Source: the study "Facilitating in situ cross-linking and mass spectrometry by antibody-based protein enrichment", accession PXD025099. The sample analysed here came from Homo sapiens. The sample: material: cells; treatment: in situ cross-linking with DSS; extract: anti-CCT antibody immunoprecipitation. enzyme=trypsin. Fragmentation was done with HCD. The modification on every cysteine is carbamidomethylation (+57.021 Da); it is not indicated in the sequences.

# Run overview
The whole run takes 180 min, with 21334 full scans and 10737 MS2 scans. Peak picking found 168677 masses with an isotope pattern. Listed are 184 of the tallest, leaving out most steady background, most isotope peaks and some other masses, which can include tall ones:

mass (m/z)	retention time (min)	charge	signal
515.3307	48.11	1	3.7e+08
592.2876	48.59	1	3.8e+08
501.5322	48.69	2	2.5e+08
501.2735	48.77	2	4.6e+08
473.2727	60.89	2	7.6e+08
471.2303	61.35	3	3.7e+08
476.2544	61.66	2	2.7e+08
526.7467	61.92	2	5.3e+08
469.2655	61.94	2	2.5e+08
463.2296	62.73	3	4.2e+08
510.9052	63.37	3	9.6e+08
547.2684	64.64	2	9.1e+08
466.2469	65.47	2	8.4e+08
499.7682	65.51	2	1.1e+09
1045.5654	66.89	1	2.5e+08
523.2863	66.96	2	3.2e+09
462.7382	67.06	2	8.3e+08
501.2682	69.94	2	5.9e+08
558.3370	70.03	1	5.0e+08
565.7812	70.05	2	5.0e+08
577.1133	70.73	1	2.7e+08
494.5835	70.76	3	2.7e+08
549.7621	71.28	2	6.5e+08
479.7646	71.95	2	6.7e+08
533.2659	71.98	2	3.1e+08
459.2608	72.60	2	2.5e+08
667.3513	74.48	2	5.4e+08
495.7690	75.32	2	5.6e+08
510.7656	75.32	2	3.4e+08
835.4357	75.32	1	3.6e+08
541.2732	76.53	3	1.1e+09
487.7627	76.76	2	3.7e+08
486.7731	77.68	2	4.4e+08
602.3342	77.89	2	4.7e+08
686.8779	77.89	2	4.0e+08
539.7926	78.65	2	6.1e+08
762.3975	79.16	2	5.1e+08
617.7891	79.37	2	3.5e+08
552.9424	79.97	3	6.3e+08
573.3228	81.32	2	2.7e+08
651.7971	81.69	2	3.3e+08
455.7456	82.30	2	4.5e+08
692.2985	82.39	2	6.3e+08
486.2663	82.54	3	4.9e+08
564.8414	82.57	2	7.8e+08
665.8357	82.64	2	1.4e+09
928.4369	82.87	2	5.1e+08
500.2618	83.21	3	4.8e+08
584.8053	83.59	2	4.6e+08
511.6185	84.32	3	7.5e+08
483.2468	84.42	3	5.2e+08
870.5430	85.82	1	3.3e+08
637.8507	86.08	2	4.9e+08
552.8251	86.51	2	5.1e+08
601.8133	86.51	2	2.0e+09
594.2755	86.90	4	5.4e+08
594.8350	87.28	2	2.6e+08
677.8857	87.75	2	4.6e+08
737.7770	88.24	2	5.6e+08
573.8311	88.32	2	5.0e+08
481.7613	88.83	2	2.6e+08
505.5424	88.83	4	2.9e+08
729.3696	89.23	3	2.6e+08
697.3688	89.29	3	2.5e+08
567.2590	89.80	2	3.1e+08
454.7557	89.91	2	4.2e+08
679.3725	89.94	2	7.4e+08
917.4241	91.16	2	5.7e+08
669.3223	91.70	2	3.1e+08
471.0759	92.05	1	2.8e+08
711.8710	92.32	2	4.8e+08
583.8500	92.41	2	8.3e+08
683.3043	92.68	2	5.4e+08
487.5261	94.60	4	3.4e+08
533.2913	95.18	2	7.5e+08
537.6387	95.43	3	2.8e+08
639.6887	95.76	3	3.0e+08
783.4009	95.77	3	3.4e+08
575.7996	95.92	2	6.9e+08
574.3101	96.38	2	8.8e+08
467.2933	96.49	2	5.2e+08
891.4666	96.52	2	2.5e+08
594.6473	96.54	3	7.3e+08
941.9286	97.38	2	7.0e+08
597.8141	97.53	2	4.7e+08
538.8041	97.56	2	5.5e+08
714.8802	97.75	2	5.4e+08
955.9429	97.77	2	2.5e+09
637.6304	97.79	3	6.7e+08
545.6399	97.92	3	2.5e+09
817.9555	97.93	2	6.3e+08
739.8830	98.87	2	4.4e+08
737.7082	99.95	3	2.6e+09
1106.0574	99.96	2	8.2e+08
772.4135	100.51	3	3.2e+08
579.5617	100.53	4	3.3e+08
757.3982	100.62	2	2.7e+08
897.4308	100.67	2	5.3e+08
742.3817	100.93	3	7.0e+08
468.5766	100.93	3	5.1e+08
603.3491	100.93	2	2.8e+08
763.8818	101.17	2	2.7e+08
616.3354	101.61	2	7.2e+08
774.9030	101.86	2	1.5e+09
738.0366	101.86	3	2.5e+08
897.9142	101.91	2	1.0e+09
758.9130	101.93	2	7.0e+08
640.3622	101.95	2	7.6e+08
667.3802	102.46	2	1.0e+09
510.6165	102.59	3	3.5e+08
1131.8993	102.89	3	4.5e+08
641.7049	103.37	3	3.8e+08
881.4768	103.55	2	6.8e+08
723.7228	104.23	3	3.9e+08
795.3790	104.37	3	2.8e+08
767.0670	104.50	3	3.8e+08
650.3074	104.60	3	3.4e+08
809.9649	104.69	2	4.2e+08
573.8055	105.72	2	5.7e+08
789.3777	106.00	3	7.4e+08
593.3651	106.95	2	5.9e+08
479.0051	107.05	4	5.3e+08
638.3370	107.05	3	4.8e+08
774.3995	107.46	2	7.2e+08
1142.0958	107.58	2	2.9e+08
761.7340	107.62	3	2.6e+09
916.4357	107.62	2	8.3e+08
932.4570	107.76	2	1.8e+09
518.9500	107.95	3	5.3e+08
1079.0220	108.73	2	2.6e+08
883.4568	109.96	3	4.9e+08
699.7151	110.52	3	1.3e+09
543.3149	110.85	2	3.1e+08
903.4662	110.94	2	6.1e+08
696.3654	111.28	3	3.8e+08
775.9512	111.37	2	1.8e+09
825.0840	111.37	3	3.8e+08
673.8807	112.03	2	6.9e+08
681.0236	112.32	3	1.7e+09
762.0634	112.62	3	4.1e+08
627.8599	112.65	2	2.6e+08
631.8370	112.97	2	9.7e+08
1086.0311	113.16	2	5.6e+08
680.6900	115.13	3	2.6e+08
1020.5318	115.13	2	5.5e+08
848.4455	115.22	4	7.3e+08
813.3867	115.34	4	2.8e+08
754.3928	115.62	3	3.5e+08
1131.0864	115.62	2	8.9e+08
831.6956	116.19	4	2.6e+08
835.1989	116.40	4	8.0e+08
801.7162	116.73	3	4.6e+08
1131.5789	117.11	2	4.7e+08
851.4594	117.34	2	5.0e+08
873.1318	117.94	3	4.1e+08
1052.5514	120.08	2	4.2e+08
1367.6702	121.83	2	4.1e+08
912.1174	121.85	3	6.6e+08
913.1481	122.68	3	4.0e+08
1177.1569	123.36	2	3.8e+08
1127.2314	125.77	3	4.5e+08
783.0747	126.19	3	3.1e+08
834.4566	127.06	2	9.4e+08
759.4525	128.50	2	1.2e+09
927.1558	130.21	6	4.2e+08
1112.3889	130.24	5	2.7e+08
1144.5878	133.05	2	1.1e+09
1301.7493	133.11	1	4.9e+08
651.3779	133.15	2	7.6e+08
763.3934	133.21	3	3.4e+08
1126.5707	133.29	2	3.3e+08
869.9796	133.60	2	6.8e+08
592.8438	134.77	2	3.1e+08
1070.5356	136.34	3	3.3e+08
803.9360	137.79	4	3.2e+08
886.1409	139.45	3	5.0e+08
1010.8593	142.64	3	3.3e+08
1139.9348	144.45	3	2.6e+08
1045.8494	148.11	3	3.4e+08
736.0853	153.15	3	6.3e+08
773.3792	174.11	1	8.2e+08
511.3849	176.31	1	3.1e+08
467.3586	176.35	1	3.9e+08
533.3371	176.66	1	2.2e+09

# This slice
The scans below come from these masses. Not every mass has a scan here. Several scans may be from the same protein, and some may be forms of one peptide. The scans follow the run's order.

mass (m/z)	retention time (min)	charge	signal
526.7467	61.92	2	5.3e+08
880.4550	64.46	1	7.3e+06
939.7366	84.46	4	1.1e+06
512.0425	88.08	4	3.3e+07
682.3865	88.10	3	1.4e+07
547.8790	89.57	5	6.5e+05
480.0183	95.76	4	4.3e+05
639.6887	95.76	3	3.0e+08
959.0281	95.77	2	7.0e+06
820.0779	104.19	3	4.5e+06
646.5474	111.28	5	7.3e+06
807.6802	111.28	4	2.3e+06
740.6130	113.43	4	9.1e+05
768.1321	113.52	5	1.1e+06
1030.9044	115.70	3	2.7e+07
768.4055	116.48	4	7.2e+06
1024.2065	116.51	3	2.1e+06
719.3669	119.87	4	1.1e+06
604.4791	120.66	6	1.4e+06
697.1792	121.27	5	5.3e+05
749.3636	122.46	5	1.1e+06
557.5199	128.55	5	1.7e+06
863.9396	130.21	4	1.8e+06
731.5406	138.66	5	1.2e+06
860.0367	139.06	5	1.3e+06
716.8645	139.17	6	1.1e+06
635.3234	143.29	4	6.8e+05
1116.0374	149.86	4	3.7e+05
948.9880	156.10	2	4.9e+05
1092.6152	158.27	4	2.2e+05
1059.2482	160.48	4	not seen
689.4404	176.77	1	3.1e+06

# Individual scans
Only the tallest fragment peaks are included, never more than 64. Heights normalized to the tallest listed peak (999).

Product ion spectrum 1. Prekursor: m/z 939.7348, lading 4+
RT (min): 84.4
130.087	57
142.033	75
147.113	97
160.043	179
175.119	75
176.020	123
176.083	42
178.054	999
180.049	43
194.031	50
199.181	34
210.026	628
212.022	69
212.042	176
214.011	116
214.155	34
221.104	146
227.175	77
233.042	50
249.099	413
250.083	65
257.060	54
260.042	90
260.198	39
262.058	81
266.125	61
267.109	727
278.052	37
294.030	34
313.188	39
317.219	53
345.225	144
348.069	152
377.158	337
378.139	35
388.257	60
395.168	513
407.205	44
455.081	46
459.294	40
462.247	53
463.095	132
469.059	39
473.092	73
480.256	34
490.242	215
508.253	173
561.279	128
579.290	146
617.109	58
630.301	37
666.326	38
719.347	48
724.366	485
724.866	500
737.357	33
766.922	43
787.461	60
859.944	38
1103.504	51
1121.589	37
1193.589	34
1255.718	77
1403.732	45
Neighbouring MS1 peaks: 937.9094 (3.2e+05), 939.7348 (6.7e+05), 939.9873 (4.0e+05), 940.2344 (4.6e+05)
Candidates:
  EHQLASASELPLGSRPAPQPPVPRPEHCEGAAAGLK with an M+1 precursor	strong, 85%
  something unlisted	very weak, 15%
Protein: Protein ZNRD2 (ZNRD2, O60232)
Peak annotations: 267.11: b2, 395.17: b3, 249.10: b2-H2O, 377.16: b3-H2O, 490.24: b4-H2O, 508.25: b4, 579.29: b5, 561.28: b5-H2O, 147.11: y1, 388.26: y4, 130.09: y1-NH3, 317.22: y3, 719.35: b7-H2O, 459.29: y5, 260.20: y2, 313.19: internal-QLA, 666.33: b6, 378.14: b3-NH3, 480.26: a4, 737.36: b7

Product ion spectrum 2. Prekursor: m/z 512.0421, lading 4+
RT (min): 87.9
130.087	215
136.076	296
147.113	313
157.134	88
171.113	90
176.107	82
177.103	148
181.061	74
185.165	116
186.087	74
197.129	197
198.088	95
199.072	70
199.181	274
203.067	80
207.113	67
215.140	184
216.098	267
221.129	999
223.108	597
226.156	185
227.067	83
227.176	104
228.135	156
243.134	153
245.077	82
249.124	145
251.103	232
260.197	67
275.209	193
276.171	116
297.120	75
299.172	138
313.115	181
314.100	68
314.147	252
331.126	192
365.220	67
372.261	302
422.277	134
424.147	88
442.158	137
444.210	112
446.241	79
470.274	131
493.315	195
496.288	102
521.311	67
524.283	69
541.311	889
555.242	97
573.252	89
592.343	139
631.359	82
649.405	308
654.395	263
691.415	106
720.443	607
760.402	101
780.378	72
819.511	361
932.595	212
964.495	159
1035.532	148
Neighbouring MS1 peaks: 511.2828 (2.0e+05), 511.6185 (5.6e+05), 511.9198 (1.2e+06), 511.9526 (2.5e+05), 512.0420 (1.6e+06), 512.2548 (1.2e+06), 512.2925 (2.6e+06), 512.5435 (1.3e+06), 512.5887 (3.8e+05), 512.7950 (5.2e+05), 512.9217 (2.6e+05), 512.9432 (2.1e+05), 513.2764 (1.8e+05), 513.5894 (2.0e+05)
Candidates:
  KVQGGALEDSQLVAGVAFKK	very strong, 99%
Protein: T-complex protein 1 subunit eta (CCT7, Q99832)
Peak annotations: 541.31: b6, 720.44: y7, 819.51: y8, 147.11: y1, 649.41: y6, 654.40: b7, 314.15: internal-QGGA, 130.09: y1-NH3, 932.60: y9, 493.32: y4, 275.21: y2, 331.13: internal-DSQ, 313.12: internal-DSQ-H2O, 228.14: internal-VAG, 299.17: internal-GGAL, 422.28: y3, 470.27: b5, 444.21: internal-DSQL, 186.09: internal-GGA, 524.28: b6-NH3

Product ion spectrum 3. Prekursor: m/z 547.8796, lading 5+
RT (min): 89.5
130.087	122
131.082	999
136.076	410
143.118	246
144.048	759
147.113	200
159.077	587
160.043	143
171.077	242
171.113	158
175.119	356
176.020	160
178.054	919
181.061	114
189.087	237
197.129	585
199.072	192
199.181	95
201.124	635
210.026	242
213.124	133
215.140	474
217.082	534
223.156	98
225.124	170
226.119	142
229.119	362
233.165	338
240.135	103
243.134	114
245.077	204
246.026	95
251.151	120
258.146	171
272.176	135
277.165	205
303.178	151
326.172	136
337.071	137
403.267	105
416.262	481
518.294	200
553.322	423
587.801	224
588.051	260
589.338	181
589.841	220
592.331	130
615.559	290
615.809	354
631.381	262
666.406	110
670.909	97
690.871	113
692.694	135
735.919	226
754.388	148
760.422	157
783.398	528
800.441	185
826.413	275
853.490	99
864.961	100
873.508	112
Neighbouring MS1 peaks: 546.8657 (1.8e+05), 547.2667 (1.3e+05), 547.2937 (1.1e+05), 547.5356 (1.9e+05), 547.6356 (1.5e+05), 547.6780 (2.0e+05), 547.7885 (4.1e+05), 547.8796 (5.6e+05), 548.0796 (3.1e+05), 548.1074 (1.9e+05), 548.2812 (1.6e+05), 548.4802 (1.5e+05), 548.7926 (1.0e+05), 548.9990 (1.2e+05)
Candidates:
  SAVESGQADDERVREYYLLHLQR with an M+1 precursor	very strong, 98%
Protein: Immunoglobulin-binding protein 1 (IGBP1, P78318)
Peak annotations: 131.08: a2, 159.08: b2, 783.40: y19 3+, 416.26: y3, 553.32: y4, 136.08: imm Y, 175.12: y1, 826.41: y20 3+, 277.17: y4 2+, 258.15: b3, 303.18: y2, 754.39: y18 3+, 692.69: y16 3+, 592.33: y13 3+, 666.41: y5, 240.14: b3-H2O

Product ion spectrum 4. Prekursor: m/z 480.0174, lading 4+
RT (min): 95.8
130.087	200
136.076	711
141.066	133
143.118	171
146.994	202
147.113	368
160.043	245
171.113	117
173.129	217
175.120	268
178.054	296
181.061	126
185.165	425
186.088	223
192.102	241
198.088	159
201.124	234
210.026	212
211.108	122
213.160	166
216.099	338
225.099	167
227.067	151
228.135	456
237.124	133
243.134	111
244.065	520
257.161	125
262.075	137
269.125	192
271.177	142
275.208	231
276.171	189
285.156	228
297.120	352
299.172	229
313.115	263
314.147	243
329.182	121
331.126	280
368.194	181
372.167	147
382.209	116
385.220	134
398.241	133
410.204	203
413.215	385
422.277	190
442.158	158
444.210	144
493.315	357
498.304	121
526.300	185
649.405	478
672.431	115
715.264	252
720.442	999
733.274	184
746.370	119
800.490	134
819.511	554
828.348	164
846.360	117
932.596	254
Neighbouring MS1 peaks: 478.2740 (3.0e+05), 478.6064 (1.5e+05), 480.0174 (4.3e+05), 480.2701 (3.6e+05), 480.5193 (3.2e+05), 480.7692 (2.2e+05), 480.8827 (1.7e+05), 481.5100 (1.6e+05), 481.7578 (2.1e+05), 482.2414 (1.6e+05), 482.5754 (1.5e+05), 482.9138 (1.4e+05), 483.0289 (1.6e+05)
Against scan 2, this peptide measures about 128.10 Da lighter. Recurring here: that scan's y1, y2, y3, y4, y6, y7, y8 and y9. Shifted by that mass: that scan's b6 to 413.22 (b5 here), b7 to 526.30 (b6 here).
Candidates:
  VQGGALEDSQLVAGVAFKK	very strong, 99%
Protein: T-complex protein 1 subunit eta (CCT7, Q99832)
Peak annotations: 720.44: y7, 819.51: y8, 649.41: y6, 228.14: b2, 413.22: b5, 147.11: y1, 493.32: y4, 331.13: internal-DSQ, 313.12: internal-DSQ-H2O, 932.60: y9, 314.15: internal-QGGA, 275.21: y2, 299.17: internal-GGAL, 285.16: b3, 186.09: internal-GGA, 130.09: y1-NH3, 422.28: y3, 526.30: b6, 444.21: internal-DSQL, 385.22: a5, 257.16: a3, 211.11: b2-NH3, 329.18: internal-SQL, 498.30: a6

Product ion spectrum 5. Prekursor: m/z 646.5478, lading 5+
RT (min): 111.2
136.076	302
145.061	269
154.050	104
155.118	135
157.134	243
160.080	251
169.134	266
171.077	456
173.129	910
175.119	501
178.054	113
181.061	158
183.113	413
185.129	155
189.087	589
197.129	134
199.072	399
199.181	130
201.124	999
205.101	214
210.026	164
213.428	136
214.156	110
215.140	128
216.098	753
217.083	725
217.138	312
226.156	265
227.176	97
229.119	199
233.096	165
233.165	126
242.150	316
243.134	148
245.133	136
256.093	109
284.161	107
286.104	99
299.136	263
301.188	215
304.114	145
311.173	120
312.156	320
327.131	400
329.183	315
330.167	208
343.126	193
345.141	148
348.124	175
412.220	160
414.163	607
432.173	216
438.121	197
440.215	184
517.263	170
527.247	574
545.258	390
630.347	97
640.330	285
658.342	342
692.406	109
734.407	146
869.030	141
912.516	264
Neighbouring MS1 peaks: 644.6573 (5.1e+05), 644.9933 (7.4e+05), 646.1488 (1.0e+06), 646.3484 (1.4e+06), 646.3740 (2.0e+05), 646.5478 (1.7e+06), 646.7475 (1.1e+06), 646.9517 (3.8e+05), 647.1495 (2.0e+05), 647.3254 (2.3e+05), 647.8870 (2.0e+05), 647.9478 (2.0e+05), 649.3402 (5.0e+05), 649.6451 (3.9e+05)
Candidates:
  LSESGAIMTDLEENPKKPIEDVLLSSVRR with an M+2 precursor	moderate, 80%
  LSESGAIMTDLEEN(deam)PKKPIEDVLLSSVRR with an M+1 precursor	very weak, 5%
Either deamidation, or the instrument picked a heavier isotope.
Protein: Phosducin-like protein 3 (PDCL3, Q9H2J4)
Peak annotations (first sequence): 201.12: b2, 173.13: a2, 216.10: internal-SGA, 527.25: b6-H2O, 175.12: y1, 183.11: b2-H2O, 545.26: b6, 658.34: b7, 312.16: b3-H2O, 242.15: internal-GAI, 329.18: internal-SGAI, 640.33: b7-H2O, 330.17: b3, 348.12: internal-MTD, 517.26: a6, 345.14: internal-ESGA, 304.11: internal-SES, 869.03: y15 2+, 692.41: y12 2+, 286.10: internal-SES-H2O, 630.35: a7

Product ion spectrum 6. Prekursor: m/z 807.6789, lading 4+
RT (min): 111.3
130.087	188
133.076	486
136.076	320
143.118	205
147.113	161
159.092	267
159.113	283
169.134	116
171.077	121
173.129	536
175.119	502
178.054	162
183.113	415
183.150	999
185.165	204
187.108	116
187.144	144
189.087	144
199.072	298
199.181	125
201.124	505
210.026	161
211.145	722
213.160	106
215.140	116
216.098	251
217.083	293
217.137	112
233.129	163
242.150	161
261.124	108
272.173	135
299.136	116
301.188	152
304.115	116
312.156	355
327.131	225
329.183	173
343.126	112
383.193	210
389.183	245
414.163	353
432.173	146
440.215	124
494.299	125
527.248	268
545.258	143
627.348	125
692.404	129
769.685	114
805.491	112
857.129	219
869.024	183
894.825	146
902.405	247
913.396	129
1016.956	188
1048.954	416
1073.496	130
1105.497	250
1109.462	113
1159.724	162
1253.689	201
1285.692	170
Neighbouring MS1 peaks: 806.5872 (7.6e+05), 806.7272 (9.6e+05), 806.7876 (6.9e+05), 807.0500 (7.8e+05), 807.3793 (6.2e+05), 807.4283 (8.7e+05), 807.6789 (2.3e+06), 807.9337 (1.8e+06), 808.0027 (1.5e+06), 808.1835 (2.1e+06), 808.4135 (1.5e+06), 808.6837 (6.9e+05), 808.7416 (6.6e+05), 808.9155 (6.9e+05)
Candidates:
  LSESGAIMTDLEEN(deam)PKKPIEDVLLSSVRR	weak, 50%
  LSESGAIMTDLEENPKKPIEDVLLSSVRR with an M+1 precursor	very weak, 10%
  something unlisted	weak, 40%
Either deamidation, or the instrument picked a heavier isotope.
Protein: Phosducin-like protein 3 (PDCL3, Q9H2J4), if the peptide is right
Peak annotations (first sequence): 173.13: a2, 201.12: b2, 175.12: y1, 183.11: b2-H2O, 312.16: b3-H2O, 527.25: b6-H2O, 216.10: internal-SGA, 869.02: y15 2+, 329.18: internal-SGAI, 1285.69: y22 2+, 242.15: internal-GAI, 545.26: b6, 692.40: y12 2+, 304.12: internal-SES

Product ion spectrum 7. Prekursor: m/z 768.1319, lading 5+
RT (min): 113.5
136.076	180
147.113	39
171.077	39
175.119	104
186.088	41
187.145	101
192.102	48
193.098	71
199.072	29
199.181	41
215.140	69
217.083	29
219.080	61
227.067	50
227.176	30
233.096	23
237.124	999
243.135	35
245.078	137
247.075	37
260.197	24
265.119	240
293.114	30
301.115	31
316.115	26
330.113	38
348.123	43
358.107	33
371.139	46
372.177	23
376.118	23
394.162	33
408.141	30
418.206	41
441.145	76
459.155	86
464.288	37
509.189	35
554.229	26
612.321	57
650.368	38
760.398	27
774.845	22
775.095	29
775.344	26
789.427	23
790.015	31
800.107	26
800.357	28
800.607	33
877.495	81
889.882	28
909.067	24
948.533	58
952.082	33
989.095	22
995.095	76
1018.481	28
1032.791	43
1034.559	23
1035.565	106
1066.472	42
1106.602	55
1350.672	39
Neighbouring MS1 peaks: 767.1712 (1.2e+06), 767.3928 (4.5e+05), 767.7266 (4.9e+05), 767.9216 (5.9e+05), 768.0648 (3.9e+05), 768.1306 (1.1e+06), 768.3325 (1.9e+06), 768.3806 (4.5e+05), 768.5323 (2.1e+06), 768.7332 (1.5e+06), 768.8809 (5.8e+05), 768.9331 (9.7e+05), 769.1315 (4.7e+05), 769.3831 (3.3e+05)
Candidates:
  TYEDMTLEELEDHEDEFNEEDERAIEMYRR	strong, 90%
Protein: Phosducin-like protein 3 (PDCL3, Q9H2J4)
Peak annotations: 237.12: a2, 265.12: b2, 136.08: imm Y, 245.08: internal-ED, 175.12: y1, 187.15: internal-TL-CO, 995.10: y23 3+, 215.14: internal-TL, 219.08: internal-DM-CO, 612.32: y9 2+, 227.07: internal-ED-H2O, 348.12: internal-DMT, 1032.79: y24 3+, 1066.47: y25 3+, 330.11: internal-DMT-H2O, 247.08: internal-DM, 509.19: b4, 243.14: internal-LE, 358.11: internal-EDM-H2O, 394.16: b3, 952.08: y22 3+, 790.02: y18 3+, 293.11: internal-YE, 408.14: internal-YED, 217.08: internal-ED-CO, 909.07: y21 3+, 372.18: internal-LEE, 233.10: internal-MT, 376.12: internal-EDM

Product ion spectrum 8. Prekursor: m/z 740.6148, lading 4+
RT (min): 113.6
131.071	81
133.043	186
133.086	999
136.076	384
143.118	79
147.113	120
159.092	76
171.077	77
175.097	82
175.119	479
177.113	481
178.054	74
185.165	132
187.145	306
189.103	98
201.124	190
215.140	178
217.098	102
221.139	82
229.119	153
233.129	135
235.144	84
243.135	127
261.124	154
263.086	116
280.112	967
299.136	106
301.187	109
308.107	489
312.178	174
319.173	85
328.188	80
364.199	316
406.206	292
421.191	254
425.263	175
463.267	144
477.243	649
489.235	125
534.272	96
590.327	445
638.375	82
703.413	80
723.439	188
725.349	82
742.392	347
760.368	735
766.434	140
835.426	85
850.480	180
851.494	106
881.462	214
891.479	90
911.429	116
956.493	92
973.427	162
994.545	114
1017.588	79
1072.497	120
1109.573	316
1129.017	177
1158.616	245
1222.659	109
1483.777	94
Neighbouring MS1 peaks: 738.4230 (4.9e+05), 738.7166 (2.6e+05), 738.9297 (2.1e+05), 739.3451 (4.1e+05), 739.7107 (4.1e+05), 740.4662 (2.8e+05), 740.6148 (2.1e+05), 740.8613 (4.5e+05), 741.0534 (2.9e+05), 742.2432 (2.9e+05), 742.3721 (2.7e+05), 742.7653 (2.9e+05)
Candidates:
  TLYDHVDEVTCLAFHPTEQILASGSR	strong, 90%
Protein: Cleavage stimulation factor subunit 1 (CSTF1, Q05048)
Peak annotations: 477.24: y5, 175.12: y1, 590.33: y6, 136.08: imm Y, 187.15: a2, 406.21: y4, 1158.62: y11, 133.04: imm C(cam), 215.14: b2, 1129.02: b19 2+, 973.43: b8, 1072.50: b9, 319.17: y3, 703.41: y7

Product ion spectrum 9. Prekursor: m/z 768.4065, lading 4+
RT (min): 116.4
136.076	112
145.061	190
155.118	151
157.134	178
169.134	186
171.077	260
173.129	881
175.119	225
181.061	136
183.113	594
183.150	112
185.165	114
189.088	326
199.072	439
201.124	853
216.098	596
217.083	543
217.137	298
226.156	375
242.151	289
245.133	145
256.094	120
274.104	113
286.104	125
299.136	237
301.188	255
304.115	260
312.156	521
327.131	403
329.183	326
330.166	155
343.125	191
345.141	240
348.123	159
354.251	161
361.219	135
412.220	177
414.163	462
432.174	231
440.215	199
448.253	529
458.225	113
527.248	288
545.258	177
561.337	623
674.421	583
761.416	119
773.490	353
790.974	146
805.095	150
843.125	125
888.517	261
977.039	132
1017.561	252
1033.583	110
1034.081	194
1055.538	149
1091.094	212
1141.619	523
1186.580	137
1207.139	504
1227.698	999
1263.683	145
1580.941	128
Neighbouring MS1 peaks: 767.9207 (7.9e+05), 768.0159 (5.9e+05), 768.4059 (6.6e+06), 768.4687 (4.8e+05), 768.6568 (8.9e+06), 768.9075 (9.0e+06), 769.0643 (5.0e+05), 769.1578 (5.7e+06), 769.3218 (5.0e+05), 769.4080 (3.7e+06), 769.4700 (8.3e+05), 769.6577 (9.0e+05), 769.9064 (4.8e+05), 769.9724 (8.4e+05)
Candidates:
  LSESGAIMTDLEENPKKPIEDVLLSSVR	very strong, 99%
Protein: Phosducin-like protein 3 (PDCL3, Q9H2J4)
Peak annotations: 1227.70: y11, 173.13: a2, 201.12: b2, 561.34: y5, 216.10: internal-SGA, 183.11: b2-H2O, 674.42: y6, 217.08: internal-SE, 448.25: y4, 1141.62: y20 2+, 312.16: b3-H2O, 1207.14: y21 2+, 199.07: internal-SE-H2O, 226.16: internal-PK, 773.49: y7, 189.09: internal-SE-CO, 329.18: internal-SGAI, 217.14: internal-IM-CO, 242.15: internal-GAI, 527.25: b6-H2O, 888.52: y8, 304.12: internal-SES, 1017.56: y9, 345.14: internal-ESGA, 175.12: y1, 1091.09: y19 2+, 1034.08: y18 2+ M+1, 145.06: internal-SG, 545.26: b6, 354.25: internal-PKK, 348.12: internal-MTD, 330.17: b3, 805.10: y21 3+, 790.97: y14 2+, 1263.68: y22 2+, 245.13: internal-IM, 361.22: y3, 977.04: y17 2+, 1580.94: y14, 286.10: internal-SES-H2O, 256.09: internal-ESG-H2O, 761.42: y20 3+, 274.10: internal-ESG, 1033.58: y18 2+

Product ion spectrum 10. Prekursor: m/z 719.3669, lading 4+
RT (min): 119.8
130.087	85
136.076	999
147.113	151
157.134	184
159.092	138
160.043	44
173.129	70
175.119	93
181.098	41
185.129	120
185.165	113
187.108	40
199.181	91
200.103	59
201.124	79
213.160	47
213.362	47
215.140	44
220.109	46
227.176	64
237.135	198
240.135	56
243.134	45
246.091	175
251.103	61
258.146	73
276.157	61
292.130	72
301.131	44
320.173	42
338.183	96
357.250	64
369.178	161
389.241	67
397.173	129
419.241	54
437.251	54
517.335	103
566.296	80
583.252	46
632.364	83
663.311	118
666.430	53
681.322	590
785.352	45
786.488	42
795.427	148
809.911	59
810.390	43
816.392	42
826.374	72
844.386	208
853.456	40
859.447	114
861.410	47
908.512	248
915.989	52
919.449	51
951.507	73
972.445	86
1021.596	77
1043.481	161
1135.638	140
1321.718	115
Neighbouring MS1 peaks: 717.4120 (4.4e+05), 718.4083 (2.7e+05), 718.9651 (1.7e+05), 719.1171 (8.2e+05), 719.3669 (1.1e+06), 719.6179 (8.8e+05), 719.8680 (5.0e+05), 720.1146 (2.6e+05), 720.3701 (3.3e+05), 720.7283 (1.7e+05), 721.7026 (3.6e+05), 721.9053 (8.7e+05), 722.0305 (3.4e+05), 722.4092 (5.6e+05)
Candidates: no reliable match

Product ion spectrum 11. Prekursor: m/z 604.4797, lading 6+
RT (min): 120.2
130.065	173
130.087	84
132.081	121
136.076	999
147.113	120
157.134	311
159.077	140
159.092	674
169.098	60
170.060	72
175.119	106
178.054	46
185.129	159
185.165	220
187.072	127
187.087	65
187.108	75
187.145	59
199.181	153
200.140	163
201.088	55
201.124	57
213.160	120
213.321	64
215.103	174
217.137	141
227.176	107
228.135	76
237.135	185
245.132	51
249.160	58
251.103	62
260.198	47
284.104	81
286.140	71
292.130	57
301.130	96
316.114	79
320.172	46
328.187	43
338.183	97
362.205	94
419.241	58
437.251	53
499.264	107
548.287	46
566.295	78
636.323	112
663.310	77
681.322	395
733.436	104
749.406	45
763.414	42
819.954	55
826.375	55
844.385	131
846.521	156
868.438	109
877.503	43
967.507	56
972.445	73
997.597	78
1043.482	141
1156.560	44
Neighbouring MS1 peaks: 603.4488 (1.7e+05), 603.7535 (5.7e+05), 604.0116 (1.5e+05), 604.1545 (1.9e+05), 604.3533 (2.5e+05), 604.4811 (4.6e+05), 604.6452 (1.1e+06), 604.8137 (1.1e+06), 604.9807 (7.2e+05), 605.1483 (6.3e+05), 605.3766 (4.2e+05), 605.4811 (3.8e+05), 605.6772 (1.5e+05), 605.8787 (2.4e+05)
Candidates:
  VHTVEDYQAIVDAEWNILYDKLEKIHHSGAK	very strong, 98%
Protein: T-complex protein 1 subunit eta (CCT7, Q99832)
Peak annotations: 136.08: imm Y, 159.09: imm W, 681.32: b6, 157.13: internal-AI-CO, 185.17: internal-IV-CO, 237.14: b2, 215.10: internal-VD, 200.14: y2-H2O, 185.13: internal-AI, 199.18: internal-IL-CO, 1043.48: b9, 159.08: internal-DA-CO, 844.39: b7, 187.07: internal-DA, 213.16: internal-IV, 147.11: y1, 636.32: y6, 227.18: internal-IL, 499.26: y5, 338.18: b3, 301.13: internal-WN, 362.21: y4, 130.09: y1-NH3, 316.11: internal-DAE, 566.30: b5, 663.31: b6-H2O, 228.14: internal-NI, 187.11: internal-VD-CO, 972.45: b8, 286.14: internal-VDA, 419.24: b4-H2O, 201.12: y2-NH3, 292.13: internal-YQ, 826.38: b7-H2O, 201.09: internal-AE, 819.95: y14 2+, 437.25: b4, 320.17: b3-H2O, 548.29: b5-H2O, 749.41: y7, 1156.56: b10, 877.50: y8, 328.19: internal-IVD, 763.41: y13 2+

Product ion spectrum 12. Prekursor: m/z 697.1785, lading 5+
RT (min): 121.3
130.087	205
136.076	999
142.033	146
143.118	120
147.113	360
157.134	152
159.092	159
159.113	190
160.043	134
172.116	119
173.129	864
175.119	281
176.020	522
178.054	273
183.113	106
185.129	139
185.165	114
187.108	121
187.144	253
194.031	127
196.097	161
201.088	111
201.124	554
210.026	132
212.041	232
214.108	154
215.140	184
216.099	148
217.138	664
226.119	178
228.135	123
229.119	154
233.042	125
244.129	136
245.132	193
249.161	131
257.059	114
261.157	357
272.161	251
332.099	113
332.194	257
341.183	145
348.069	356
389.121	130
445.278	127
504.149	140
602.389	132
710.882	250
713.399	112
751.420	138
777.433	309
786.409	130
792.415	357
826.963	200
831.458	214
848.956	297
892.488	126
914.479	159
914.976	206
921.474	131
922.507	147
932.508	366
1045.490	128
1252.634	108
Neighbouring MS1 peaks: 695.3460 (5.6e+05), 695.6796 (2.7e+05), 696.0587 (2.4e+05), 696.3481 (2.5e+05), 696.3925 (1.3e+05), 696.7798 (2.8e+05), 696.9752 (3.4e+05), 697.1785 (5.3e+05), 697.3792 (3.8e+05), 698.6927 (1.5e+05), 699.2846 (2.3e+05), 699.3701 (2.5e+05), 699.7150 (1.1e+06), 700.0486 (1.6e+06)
Candidates:
  SLAMTKPDRQLIAQVMLYSQGFRTAEVLANK with an M+2 precursor	strong, 90%
Protein: Cytoplasmic dynein 1 heavy chain 1 (DYNC1H1, Q14204)
Peak annotations: 136.08: imm Y, 173.13: a2, 217.14: internal-ML-CO, 201.12: b2, 147.11: y1, 792.42: y14 2+, 261.16: y2, 777.43: b14 2+, 848.96: y15 2+, 332.19: y3, 272.16: b3, 710.88: y13 2+, 914.98: y16 2+ M+1, 130.09: y1-NH3, 826.96: b15 2+, 245.13: internal-ML, 914.48: y16 2+, 229.12: internal-EV, 157.13: internal-LA-CO, 216.10: internal-SQ, 341.18: internal-KPD, 185.13: internal-LA, 244.13: y2-NH3, 445.28: y4, 892.49: b16 2+, 228.14: internal-QV, 713.40: b13 2+, 201.09: internal-AE, 183.11: b2-H2O

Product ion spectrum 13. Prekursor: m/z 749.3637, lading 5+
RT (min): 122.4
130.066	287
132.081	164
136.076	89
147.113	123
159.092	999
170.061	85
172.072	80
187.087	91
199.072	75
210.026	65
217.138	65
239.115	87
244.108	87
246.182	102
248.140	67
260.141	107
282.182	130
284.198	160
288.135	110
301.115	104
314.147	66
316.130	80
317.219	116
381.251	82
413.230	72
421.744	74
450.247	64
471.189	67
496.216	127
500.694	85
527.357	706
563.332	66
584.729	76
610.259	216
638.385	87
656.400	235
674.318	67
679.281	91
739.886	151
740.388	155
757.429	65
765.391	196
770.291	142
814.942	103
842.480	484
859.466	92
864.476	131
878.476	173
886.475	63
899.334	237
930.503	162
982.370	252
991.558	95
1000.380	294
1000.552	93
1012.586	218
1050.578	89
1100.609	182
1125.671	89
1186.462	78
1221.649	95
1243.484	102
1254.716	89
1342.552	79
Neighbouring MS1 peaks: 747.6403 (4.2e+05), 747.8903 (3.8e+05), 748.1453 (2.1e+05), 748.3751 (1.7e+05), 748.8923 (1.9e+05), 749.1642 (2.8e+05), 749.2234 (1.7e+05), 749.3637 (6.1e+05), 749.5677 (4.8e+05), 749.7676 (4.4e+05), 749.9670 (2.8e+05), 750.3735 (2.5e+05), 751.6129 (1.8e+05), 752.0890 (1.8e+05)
Candidates:
  HTQENCETWGVN(deam)GETGTLVDMKELGIWEPLAVK	moderate, 70%
  HTQENCETWGVNGETGTLVDMKELGIWEPLAVK with an M+1 precursor	very weak, 20%
Either deamidation, or the instrument picked a heavier isotope.
Protein: T-complex protein 1 subunit gamma (CCT3, P49368)
Peak annotations (first sequence): 159.09: imm W, 527.36: y5, 842.48: y7, 1000.38: b8, 982.37: b8-H2O, 899.33: b7, 656.40: y6, 1012.59: y9, 610.26: b5, 284.20: internal-LGI, 770.29: b6, 864.48: y15 2+, 282.18: internal-PLA, 496.22: b4, 147.11: y1, 317.22: y3, 288.14: internal-TW, 260.14: internal-MK, 814.94: y14 2+, 246.18: y2, 1243.48: b10, 1050.58: y19 2+, 1254.72: y11, 1125.67: y10, 244.11: internal-WG, 638.39: y6-H2O, 239.12: b2, 500.69: b8 2+, 381.25: internal-PLAV, 316.13: internal-WE, 1342.55: b11, 1186.46: b9, 584.73: b9-H2O 2+, 421.74: y7 2+, 413.23: y7-NH3 2+, 757.43: y13 2+

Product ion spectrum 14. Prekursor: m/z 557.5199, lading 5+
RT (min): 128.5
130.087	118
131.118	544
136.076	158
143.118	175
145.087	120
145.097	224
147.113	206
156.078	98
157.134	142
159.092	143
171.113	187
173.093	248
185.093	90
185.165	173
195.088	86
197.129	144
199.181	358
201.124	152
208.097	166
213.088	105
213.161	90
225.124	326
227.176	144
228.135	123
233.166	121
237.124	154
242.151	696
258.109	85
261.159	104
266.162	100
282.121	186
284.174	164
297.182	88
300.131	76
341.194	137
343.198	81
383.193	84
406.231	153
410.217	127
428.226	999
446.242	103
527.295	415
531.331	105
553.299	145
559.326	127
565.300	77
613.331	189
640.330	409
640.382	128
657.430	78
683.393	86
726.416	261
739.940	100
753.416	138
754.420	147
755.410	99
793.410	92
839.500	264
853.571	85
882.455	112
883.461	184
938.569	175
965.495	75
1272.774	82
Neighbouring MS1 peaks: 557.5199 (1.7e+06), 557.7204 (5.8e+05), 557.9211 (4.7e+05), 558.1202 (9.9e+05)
Candidates:
  LQTYKTAVETAVLLLRIDDIVSGHK	strong, 90%
Protein: T-complex protein 1 subunit gamma (CCT3, P49368)
Peak annotations: 428.23: y4, 242.15: b2, 527.30: y5, 225.12: b2-NH3, 147.11: y1, 282.12: internal-SGH, 284.17: y2, 136.08: imm Y, 341.19: y3, 640.38: y6, 410.22: y4-H2O, 130.09: y1-NH3, 266.16: y2-H2O, 739.94: y13 2+, 755.41: y7, 683.39: y12 2+, 343.20: b3

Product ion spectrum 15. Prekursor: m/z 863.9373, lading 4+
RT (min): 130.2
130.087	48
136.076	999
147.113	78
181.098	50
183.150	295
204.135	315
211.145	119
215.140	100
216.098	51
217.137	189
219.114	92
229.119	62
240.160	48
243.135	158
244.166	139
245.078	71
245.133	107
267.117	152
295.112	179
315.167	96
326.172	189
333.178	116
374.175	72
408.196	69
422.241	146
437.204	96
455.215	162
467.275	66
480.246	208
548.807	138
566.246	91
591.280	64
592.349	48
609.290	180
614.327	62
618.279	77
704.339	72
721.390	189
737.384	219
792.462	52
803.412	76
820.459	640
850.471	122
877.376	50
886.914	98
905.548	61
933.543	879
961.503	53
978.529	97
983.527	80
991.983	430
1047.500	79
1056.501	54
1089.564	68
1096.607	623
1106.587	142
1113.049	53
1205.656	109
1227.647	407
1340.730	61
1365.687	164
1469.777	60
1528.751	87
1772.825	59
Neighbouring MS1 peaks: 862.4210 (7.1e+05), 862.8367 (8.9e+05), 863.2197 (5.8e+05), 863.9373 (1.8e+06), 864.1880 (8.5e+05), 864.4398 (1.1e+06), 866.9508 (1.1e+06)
Candidates:
  SAQIMESQYGHLFDKIIINDDLTVAFNELK	very weak, 30%
  something unlisted	moderate, 70%
Peak annotations: 136.08: imm Y, 820.46: y7, 737.38: y13-H2O 2+, 721.39: y6, 850.47: y15-H2O 2+, 147.11: y1, 374.18: internal-IME, 130.09: y1-NH3

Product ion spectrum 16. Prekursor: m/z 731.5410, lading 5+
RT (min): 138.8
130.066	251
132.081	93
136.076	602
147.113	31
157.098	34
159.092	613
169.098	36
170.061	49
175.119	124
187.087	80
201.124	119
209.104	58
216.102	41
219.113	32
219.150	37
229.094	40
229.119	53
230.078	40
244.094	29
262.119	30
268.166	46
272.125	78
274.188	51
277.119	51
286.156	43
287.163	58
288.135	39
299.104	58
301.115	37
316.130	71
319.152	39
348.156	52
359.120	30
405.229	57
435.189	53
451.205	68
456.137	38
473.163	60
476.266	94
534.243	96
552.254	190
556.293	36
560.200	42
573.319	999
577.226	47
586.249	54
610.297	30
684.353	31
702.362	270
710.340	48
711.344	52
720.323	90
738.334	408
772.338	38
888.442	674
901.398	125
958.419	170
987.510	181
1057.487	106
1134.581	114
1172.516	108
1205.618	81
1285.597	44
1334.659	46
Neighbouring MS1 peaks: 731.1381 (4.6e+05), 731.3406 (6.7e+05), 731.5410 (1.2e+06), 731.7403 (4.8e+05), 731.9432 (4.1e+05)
Candidates:
  HAQGGTWYGVDINNEDIADNFEAFVWEPAMVR with an M+2 precursor	moderate, 80%
  HAQGGTWYGVDINN(deam)EDIADNFEAFVWEPAMVR with an M+1 precursor	very weak, 5%
  HAQGGTWYGVDINNEDIADN(deam)FEAFVWEPAMVR with an M+1 precursor	very weak, 5%
  HAQGGTWYGVDIN(deam)NEDIADNFEAFVWEPAMVR with an M+1 precursor	very weak, 5%
Either deamidation, or the instrument picked a heavier isotope.
Protein: T-complex protein 1 subunit eta (CCT7, Q99832)
Peak annotations (first sequence): 573.32: y5, 888.44: y7, 159.09: imm W, 136.08: imm Y, 738.33: b7, 702.36: y6, 552.25: b6, 987.51: y8, 958.42: b9, 901.40: b8, 175.12: y1, 201.12: internal-DI-CO, 1134.58: y9, 1172.52: b11, 1057.49: b10, 534.24: b6-H2O, 476.27: y4, 720.32: b7-H2O, 1205.62: y10, 272.13: internal-GVD, 316.13: internal-WE, 451.21: b5, 473.16: internal-NNED, 209.10: b2, 287.16: y5 2+, 405.23: y3, 435.19: internal-YGVD, 229.12: internal-DI, 711.34: a7 M+1, 348.16: internal-FEA, 277.12: internal-FE, 274.19: y2, 710.34: a7, 1334.66: y11, 1285.60: b12, 286.16: internal-VW, 229.09: internal-NN, 230.08: internal-DN, 288.14: internal-TW, 319.15: b3-H2O, 301.12: internal-ADN, 556.29: y5-NH3, 169.10: internal-PA, 157.10: internal-GV, 219.11: internal-AF, 684.35: y6-H2O, 359.12: internal-NED, 262.12: internal-NF, 244.09: internal-NE

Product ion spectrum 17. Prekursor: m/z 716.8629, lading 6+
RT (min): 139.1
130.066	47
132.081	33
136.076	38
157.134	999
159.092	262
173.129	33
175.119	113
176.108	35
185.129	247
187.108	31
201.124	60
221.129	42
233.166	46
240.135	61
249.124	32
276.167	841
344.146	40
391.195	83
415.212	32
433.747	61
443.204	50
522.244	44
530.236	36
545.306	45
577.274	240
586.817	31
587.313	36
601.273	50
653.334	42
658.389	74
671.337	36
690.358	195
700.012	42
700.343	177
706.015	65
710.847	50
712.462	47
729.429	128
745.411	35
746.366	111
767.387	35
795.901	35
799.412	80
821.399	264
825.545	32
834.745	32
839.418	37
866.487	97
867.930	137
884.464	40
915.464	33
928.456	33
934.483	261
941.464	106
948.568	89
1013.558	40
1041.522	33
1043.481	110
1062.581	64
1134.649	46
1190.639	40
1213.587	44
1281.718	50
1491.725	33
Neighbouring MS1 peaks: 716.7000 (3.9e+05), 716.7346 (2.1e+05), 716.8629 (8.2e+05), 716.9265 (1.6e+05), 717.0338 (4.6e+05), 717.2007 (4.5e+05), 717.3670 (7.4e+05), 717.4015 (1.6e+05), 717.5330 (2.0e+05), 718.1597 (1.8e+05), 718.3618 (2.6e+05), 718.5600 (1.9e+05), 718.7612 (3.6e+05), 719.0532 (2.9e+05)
Candidates:
  AIFTGHSAVVEDVAWHLLHESLFGSVADDQKLMIWDTR with an M+2 precursor	very strong, 99%
Protein: Histone-binding protein RBBP7 (RBBP7, Q16576)
Peak annotations: 157.13: a2, 276.17: y2, 821.40: y6, 159.09: imm W, 934.48: y7, 185.13: b2, 577.27: y4, 690.36: y5, 867.93: y15 2+, 175.12: y1, 746.37: y12 2+, 941.46: y16 2+, 391.20: y3, 1062.58: y8, 201.12: internal-SL, 443.20: internal-FTGH, 710.85: y11 2+, 653.33: y10 2+, 221.13: internal-FT-CO, 344.15: internal-VED, 884.46: b9, 1190.64: y9, 839.42: y14 2+, 587.31: y9-NH3 2+, 795.90: y13 2+, 767.39: b21 3+, 1491.73: y12, 1041.52: y18 2+, 173.13: internal-SL-CO, 249.12: internal-FT, 187.11: internal-SV, 586.82: y9-H2O 2+

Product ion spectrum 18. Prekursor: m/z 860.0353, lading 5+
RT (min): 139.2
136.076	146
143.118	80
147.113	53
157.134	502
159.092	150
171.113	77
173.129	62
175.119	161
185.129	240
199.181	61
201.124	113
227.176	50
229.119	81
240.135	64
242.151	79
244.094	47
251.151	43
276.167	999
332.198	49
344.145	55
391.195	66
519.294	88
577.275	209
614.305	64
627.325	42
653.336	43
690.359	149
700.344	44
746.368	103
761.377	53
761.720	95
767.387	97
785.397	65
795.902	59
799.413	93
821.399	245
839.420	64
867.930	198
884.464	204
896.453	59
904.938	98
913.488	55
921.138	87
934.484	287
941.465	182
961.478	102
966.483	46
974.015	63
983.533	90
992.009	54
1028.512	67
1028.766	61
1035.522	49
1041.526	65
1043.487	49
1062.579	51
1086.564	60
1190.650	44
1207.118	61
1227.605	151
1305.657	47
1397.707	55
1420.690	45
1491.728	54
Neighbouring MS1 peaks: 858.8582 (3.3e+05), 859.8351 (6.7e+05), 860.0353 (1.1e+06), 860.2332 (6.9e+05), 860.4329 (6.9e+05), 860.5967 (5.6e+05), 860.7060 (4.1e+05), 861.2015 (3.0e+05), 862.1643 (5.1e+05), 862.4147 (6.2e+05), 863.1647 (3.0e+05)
Candidates:
  AIFTGHSAVVEDVAWHLLHESLFGSVADDQKLMIWDTR with an M+2 precursor	very strong, 99%
Protein: Histone-binding protein RBBP7 (RBBP7, Q16576)
Peak annotations: 276.17: y2, 157.13: a2, 934.48: y7, 821.40: y6, 185.13: b2, 577.28: y4, 884.46: b9, 867.93: y15 2+, 941.47: y16 2+, 175.12: y1, 1227.61: b12, 159.09: imm W, 690.36: y5, 201.12: internal-SL, 746.37: y12 2+, 767.39: b21 3+, 983.53: b10, 229.12: internal-VE, 143.12: internal-AV-CO, 171.11: internal-AV, 391.20: y3, 785.40: b8, 1041.53: y18 2+, 839.42: y14 2+, 614.31: b12 2+, 974.02: b18 2+, 173.13: internal-SL-CO, 1207.12: b22 2+, 199.18: internal-LL-CO, 795.90: y13 2+, 344.15: internal-VED, 1397.71: b14, 1491.73: y12, 1062.58: y8, 227.18: internal-LL, 332.20: b3, 244.09: internal-DQ, 1305.66: y10, 966.48: y24 3+, 1420.69: y11, 653.34: y10 2+, 251.15: internal-HL, 627.33: b6

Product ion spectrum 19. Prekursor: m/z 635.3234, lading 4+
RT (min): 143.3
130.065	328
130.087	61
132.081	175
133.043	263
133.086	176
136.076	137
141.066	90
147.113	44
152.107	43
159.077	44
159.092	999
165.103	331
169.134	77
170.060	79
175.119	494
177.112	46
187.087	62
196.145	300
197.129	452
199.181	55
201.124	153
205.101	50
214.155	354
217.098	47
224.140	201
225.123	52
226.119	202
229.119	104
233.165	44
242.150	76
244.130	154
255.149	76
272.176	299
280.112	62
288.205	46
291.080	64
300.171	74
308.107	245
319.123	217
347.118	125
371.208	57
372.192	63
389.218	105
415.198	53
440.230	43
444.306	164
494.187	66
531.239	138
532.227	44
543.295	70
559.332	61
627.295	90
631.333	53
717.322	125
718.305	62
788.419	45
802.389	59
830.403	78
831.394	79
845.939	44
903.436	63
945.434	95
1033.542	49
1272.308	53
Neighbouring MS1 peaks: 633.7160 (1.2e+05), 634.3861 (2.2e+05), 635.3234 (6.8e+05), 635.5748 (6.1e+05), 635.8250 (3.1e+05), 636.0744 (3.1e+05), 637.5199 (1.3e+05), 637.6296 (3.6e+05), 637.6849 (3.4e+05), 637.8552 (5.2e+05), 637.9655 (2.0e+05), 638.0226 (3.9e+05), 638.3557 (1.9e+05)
Candidates:
  QLFCWIDKWIDLTMEDIRR	very strong, 99%
Protein: Phosphatidylinositol transfer protein beta isoform (PITPNB, P48739)
Peak annotations: 159.09: imm W, 175.12: y1, 214.16: a2, 272.18: internal-WI-CO, 133.04: imm C(cam), 308.11: internal-FC, 319.12: internal-CW-CO, 224.14: b2-H2O, 444.31: y3, 244.13: internal-DK, 201.12: internal-ID-CO, 531.24: b4-H2O, 717.32: b5-H2O, 347.12: internal-CW, 389.22: b3, 229.12: internal-ID, 945.43: b7-H2O, 831.39: b6-NH3, 830.40: b6-H2O, 242.15: b2, 300.17: internal-WI, 543.30: internal-WIDK, 494.19: internal-FCW, 903.44: y7-NH3, 372.19: b3-NH3, 280.11: internal-FC-CO, 718.31: b5-NH3, 559.33: y4, 802.39: y6-NH3, 371.21: b3-H2O, 631.33: y10 2+, 415.20: internal-WID, 225.12: b2-NH3, 1033.54: y8, 788.42: y12 2+, 532.23: b4-NH3, 845.94: y13 2+

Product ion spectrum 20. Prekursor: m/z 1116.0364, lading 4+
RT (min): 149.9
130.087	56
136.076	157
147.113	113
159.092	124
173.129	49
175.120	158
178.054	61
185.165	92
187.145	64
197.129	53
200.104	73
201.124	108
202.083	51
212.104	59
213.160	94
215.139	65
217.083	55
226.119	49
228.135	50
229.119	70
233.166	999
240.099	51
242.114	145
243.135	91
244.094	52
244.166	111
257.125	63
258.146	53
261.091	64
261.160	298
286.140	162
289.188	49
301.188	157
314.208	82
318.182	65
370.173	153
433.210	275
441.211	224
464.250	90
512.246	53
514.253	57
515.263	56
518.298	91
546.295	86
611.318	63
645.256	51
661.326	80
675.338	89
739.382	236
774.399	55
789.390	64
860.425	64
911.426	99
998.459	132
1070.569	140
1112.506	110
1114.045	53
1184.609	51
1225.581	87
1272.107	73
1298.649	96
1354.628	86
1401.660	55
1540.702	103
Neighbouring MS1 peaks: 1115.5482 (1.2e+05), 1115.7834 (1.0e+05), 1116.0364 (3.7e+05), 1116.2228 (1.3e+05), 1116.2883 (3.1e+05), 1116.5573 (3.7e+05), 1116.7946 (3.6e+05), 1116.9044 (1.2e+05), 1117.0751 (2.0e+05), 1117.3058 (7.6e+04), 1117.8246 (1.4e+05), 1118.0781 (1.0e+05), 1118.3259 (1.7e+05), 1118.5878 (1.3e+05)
Candidates:
  FLGDIEVWDQAEKQLENSLNEFGEKWELNSGDGAFYGPK with an M+1 precursor	moderate, 70%
  FLGDIEVWDQAEKQLEN(deam)SLNEFGEKWELNSGDGAFYGPK	very weak, 10%
  FLGDIEVWDQAEKQLENSLN(deam)EFGEKWELNSGDGAFYGPK	very weak, 10%
  something unlisted	very weak, 10%
Either deamidation, or the instrument picked a heavier isotope.
Protein: Threonine--tRNA ligase 1, cytoplasmic (TARS1, P26639)
Peak annotations (first sequence): 233.17: a2, 261.16: b2, 433.21: b4, 739.38: y7, 286.14: internal-LGD, 136.08: imm Y, 301.19: y3, 998.46: y10, 159.09: imm W, 147.11: y1, 244.17: y2, 1112.51: y11, 201.12: internal-SL, 1540.70: y14, 911.43: y9, 243.14: internal-IE, 518.30: a5, 464.25: y4, 675.34: b6, 1225.58: y12, 1354.63: y13, 546.30: b5, 200.10: internal-QA, 229.12: internal-DI, 215.14: internal-IE-CO, 318.18: b3, 611.32: y5, 130.09: y1-NH3, 774.40: b7, 258.15: internal-EK, 244.09: internal-DQ, 202.08: internal-NS, 228.14: internal-LN, 173.13: internal-SL-CO

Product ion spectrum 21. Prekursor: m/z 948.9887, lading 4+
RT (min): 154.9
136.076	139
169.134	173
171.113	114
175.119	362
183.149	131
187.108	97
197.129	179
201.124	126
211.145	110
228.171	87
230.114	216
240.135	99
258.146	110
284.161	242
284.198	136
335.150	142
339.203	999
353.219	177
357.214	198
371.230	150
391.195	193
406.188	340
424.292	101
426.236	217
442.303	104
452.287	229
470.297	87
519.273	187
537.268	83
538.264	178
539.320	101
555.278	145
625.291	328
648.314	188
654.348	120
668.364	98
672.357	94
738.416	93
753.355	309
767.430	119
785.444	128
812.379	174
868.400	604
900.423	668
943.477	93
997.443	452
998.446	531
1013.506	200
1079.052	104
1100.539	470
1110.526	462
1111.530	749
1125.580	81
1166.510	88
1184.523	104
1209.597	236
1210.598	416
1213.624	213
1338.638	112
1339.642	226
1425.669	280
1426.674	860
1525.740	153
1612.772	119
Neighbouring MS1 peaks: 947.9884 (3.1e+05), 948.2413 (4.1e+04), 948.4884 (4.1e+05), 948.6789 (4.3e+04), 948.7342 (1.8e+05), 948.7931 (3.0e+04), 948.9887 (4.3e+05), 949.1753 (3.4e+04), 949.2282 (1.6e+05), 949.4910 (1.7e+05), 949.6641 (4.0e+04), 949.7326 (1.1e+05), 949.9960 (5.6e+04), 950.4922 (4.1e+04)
Candidates:
  TQSTFEGFAQSPLQIPVSPSSSSTLLSLFQSFSER with an M+2 precursor	strong, 85%
  something unlisted	very weak, 15%
Protein: Melanoma-associated antigen C1 (MAGEC1, O60732)
Peak annotations: 339.20: internal-PLQ, 900.42: y7, 1100.54: y9, 175.12: y1, 625.29: y5, 753.36: y6, 284.16: internal-PVS, 452.29: internal-PLQI, 426.24: internal-QSPL, 230.11: b2, 1213.62: y10, 1013.51: y8, 391.20: y3, 538.26: y4, 555.28: internal-PVSPSS, 1184.52: b11, 1166.51: b11-H2O

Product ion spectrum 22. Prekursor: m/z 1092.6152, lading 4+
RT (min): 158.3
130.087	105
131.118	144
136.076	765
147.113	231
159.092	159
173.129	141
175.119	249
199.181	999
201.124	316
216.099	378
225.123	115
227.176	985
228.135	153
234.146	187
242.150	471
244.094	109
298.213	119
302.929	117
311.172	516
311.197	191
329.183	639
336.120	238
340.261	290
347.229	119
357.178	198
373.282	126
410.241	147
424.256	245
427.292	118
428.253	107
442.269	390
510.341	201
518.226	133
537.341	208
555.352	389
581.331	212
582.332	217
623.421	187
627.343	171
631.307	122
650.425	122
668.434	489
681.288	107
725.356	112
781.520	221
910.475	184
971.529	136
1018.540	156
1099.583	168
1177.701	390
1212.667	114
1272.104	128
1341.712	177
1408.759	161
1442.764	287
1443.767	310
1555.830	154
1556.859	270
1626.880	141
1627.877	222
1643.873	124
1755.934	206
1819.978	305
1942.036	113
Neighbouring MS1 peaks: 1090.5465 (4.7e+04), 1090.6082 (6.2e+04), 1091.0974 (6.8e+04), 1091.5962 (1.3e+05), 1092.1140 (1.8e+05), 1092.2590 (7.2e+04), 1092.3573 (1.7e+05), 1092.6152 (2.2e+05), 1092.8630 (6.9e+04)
Candidates:
  LIISQLLYDGYISIANGLINEIKPQSVCAPSEQLLHLIK with an M+3 precursor	moderate, 65%
  LIISQLLYDGYISIAN(deam)GLINEIKPQSVCAPSEQLLHLIK with an M+2 precursor	very weak, 20%
  something unlisted	very weak, 15%
Either deamidation, or the instrument picked a heavier isotope.
Protein: Cleavage stimulation factor subunit 1 (CSTF1, Q05048)
Peak annotations (first sequence): 199.18: a2, 227.18: b2, 136.08: imm Y, 329.18: internal-ISQ, 311.17: internal-ISQ-H2O, 668.43: b6, 242.15: internal-QL, 1177.70: y10, 442.27: internal-IISQ, 555.35: b5, 216.10: internal-SQ, 201.12: internal-IS, 1819.98: y16, 340.26: b3, 336.12: internal-YDG, 147.11: y1, 781.52: b7, 537.34: b5-H2O, 510.34: y4, 357.18: internal-INE, 623.42: y5, 1408.76: y12, 228.14: internal-IN, 173.13: internal-IS-CO, 373.28: y3, 650.43: b6-H2O, 427.29: b4, 244.09: internal-NE, 130.09: y1-NH3

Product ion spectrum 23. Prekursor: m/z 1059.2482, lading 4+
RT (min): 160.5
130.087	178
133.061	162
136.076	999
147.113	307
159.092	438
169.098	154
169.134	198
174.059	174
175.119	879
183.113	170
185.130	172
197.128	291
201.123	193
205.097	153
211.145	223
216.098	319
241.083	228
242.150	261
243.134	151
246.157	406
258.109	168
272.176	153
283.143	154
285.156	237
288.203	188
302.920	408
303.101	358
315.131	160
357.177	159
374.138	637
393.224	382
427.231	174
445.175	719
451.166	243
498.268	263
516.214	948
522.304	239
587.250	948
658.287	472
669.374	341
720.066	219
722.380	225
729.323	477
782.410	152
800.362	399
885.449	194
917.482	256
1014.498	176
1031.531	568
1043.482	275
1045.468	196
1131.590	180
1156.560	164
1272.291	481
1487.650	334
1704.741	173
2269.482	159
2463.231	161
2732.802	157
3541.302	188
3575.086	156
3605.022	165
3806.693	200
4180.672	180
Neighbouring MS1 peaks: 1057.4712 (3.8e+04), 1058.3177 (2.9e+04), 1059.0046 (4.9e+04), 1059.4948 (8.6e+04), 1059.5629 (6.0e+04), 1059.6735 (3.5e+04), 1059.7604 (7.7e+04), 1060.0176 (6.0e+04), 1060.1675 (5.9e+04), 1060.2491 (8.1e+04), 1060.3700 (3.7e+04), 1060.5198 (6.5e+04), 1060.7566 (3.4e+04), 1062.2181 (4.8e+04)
Candidates:
  MGGEQEEERFDGMLLAMAQQHEGGVQELVNTFFSFLR with an M+3 precursor	very weak, 20%
  MGGEQEEERFDGMLLAMAQQHEGGVQ(deam)ELVNTFFSFLR with an M+2 precursor	very weak, 10%
  MGGEQ(deam)EEERFDGMLLAMAQQHEGGVQELVNTFFSFLR with an M+2 precursor	very weak, 10%
  MGGEQEEERFDGMLLAMAQQ(deam)HEGGVQELVNTFFSFLR with an M+2 precursor	very weak, 10%
  something unlisted	weak, 50%
Either deamidation, or the instrument picked a heavier isotope.
Protein: Nuclear migration protein nudC (NUDC, Q9Y266), if the peptide is right
Peak annotations (first sequence): 175.12: y1, 1031.53: y8, 669.37: y5, 917.48: y7, 522.30: y4, 288.20: y2, 1014.50: y8-NH3, 1704.74: b15-H2O

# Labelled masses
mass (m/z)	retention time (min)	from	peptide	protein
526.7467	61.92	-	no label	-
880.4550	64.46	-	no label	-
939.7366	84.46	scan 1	EHQLASASELPLGSRPAPQPPVPRPEHCEGAAAGLK with an M+1 precursor	ZNRD2
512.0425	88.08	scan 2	KVQGGALEDSQLVAGVAFKK	CCT7
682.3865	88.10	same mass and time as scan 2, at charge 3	KVQGGALEDSQLVAGVAFKK	CCT7
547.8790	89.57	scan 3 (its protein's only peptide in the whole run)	SAVESGQADDERVREYYLLHLQR with an M+1 precursor	IGBP1 (rests on one peptide)
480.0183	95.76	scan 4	VQGGALEDSQLVAGVAFKK	CCT7
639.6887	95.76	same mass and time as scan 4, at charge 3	VQGGALEDSQLVAGVAFKK	CCT7
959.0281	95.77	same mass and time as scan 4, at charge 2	VQGGALEDSQLVAGVAFKK	CCT7
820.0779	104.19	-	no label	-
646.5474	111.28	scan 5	LSESGAIMTDLEENPKKPIEDVLLSSVRR with an M+2 precursor (uncertain)	PDCL3
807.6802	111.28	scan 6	LSESGAIMTDLEEN(deam)PKKPIEDVLLSSVRR (uncertain)	PDCL3, if the peptide is right
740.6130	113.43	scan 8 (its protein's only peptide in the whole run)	TLYDHVDEVTCLAFHPTEQILASGSR	CSTF1 (rests on one peptide)
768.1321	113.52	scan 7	TYEDMTLEELEDHEDEFNEEDERAIEMYRR	PDCL3
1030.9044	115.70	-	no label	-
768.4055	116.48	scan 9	LSESGAIMTDLEENPKKPIEDVLLSSVR	PDCL3
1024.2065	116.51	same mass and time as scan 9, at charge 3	LSESGAIMTDLEENPKKPIEDVLLSSVR	PDCL3
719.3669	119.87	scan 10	no label	-
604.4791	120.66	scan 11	VHTVEDYQAIVDAEWNILYDKLEKIHHSGAK	CCT7
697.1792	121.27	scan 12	SLAMTKPDRQLIAQVMLYSQGFRTAEVLANK with an M+2 precursor	DYNC1H1
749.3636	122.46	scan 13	HTQENCETWGVN(deam)GETGTLVDMKELGIWEPLAVK (uncertain)	CCT3
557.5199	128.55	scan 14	LQTYKTAVETAVLLLRIDDIVSGHK	CCT3
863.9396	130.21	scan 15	SAQIMESQYGHLFDKIIINDDLTVAFNELK (only a guess)	-
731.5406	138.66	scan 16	HAQGGTWYGVDINNEDIADNFEAFVWEPAMVR with an M+2 precursor (uncertain)	CCT7
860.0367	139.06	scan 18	AIFTGHSAVVEDVAWHLLHESLFGSVADDQKLMIWDTR with an M+2 precursor	RBBP7
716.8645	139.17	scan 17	AIFTGHSAVVEDVAWHLLHESLFGSVADDQKLMIWDTR with an M+2 precursor	RBBP7
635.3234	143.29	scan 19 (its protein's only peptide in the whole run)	QLFCWIDKWIDLTMEDIRR	PITPNB (rests on one peptide)
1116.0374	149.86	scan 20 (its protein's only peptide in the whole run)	FLGDIEVWDQAEKQLENSLNEFGEKWELNSGDGAFYGPK with an M+1 precursor (uncertain)	TARS1 (rests on one peptide)
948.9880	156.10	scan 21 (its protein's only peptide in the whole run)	TQSTFEGFAQSPLQIPVSPSSSSTLLSLFQSFSER with an M+2 precursor	MAGEC1 (rests on one peptide)
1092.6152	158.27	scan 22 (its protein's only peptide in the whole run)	LIISQLLYDGYISIANGLINEIKPQSVCAPSEQLLHLIK with an M+3 precursor (uncertain)	CSTF1 (rests on one peptide)
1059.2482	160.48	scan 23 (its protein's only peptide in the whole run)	MGGEQEEERFDGMLLAMAQQHEGGVQELVNTFFSFLR with an M+3 precursor (only a guess)	NUDC, if the peptide is right (rests on one peptide)
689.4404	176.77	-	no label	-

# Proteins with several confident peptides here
- Scans 2, 4, 11 and 16: 4 peptides of T-complex protein 1 subunit eta (CCT7, Q99832). These scans cover residues 199-218, 257-287 and 468-499 of its 543 residues.
- Scans 5, 7 and 9: 3 peptides of Phosducin-like protein 3 (PDCL3, Q9H2J4). These scans cover residues 47-76 and 198-226 of its 239 residues. Scan 6 may belong here too.
- Scans 8 and 22: 2 peptides of Cleavage stimulation factor subunit 1 (CSTF1, Q05048). These scans cover residues 17-55 and 168-193 of its 431 residues.
- Scans 13 and 14: 2 peptides of T-complex protein 1 subunit gamma (CCT3, P49368). These scans cover residues 470-527 of its 545 residues.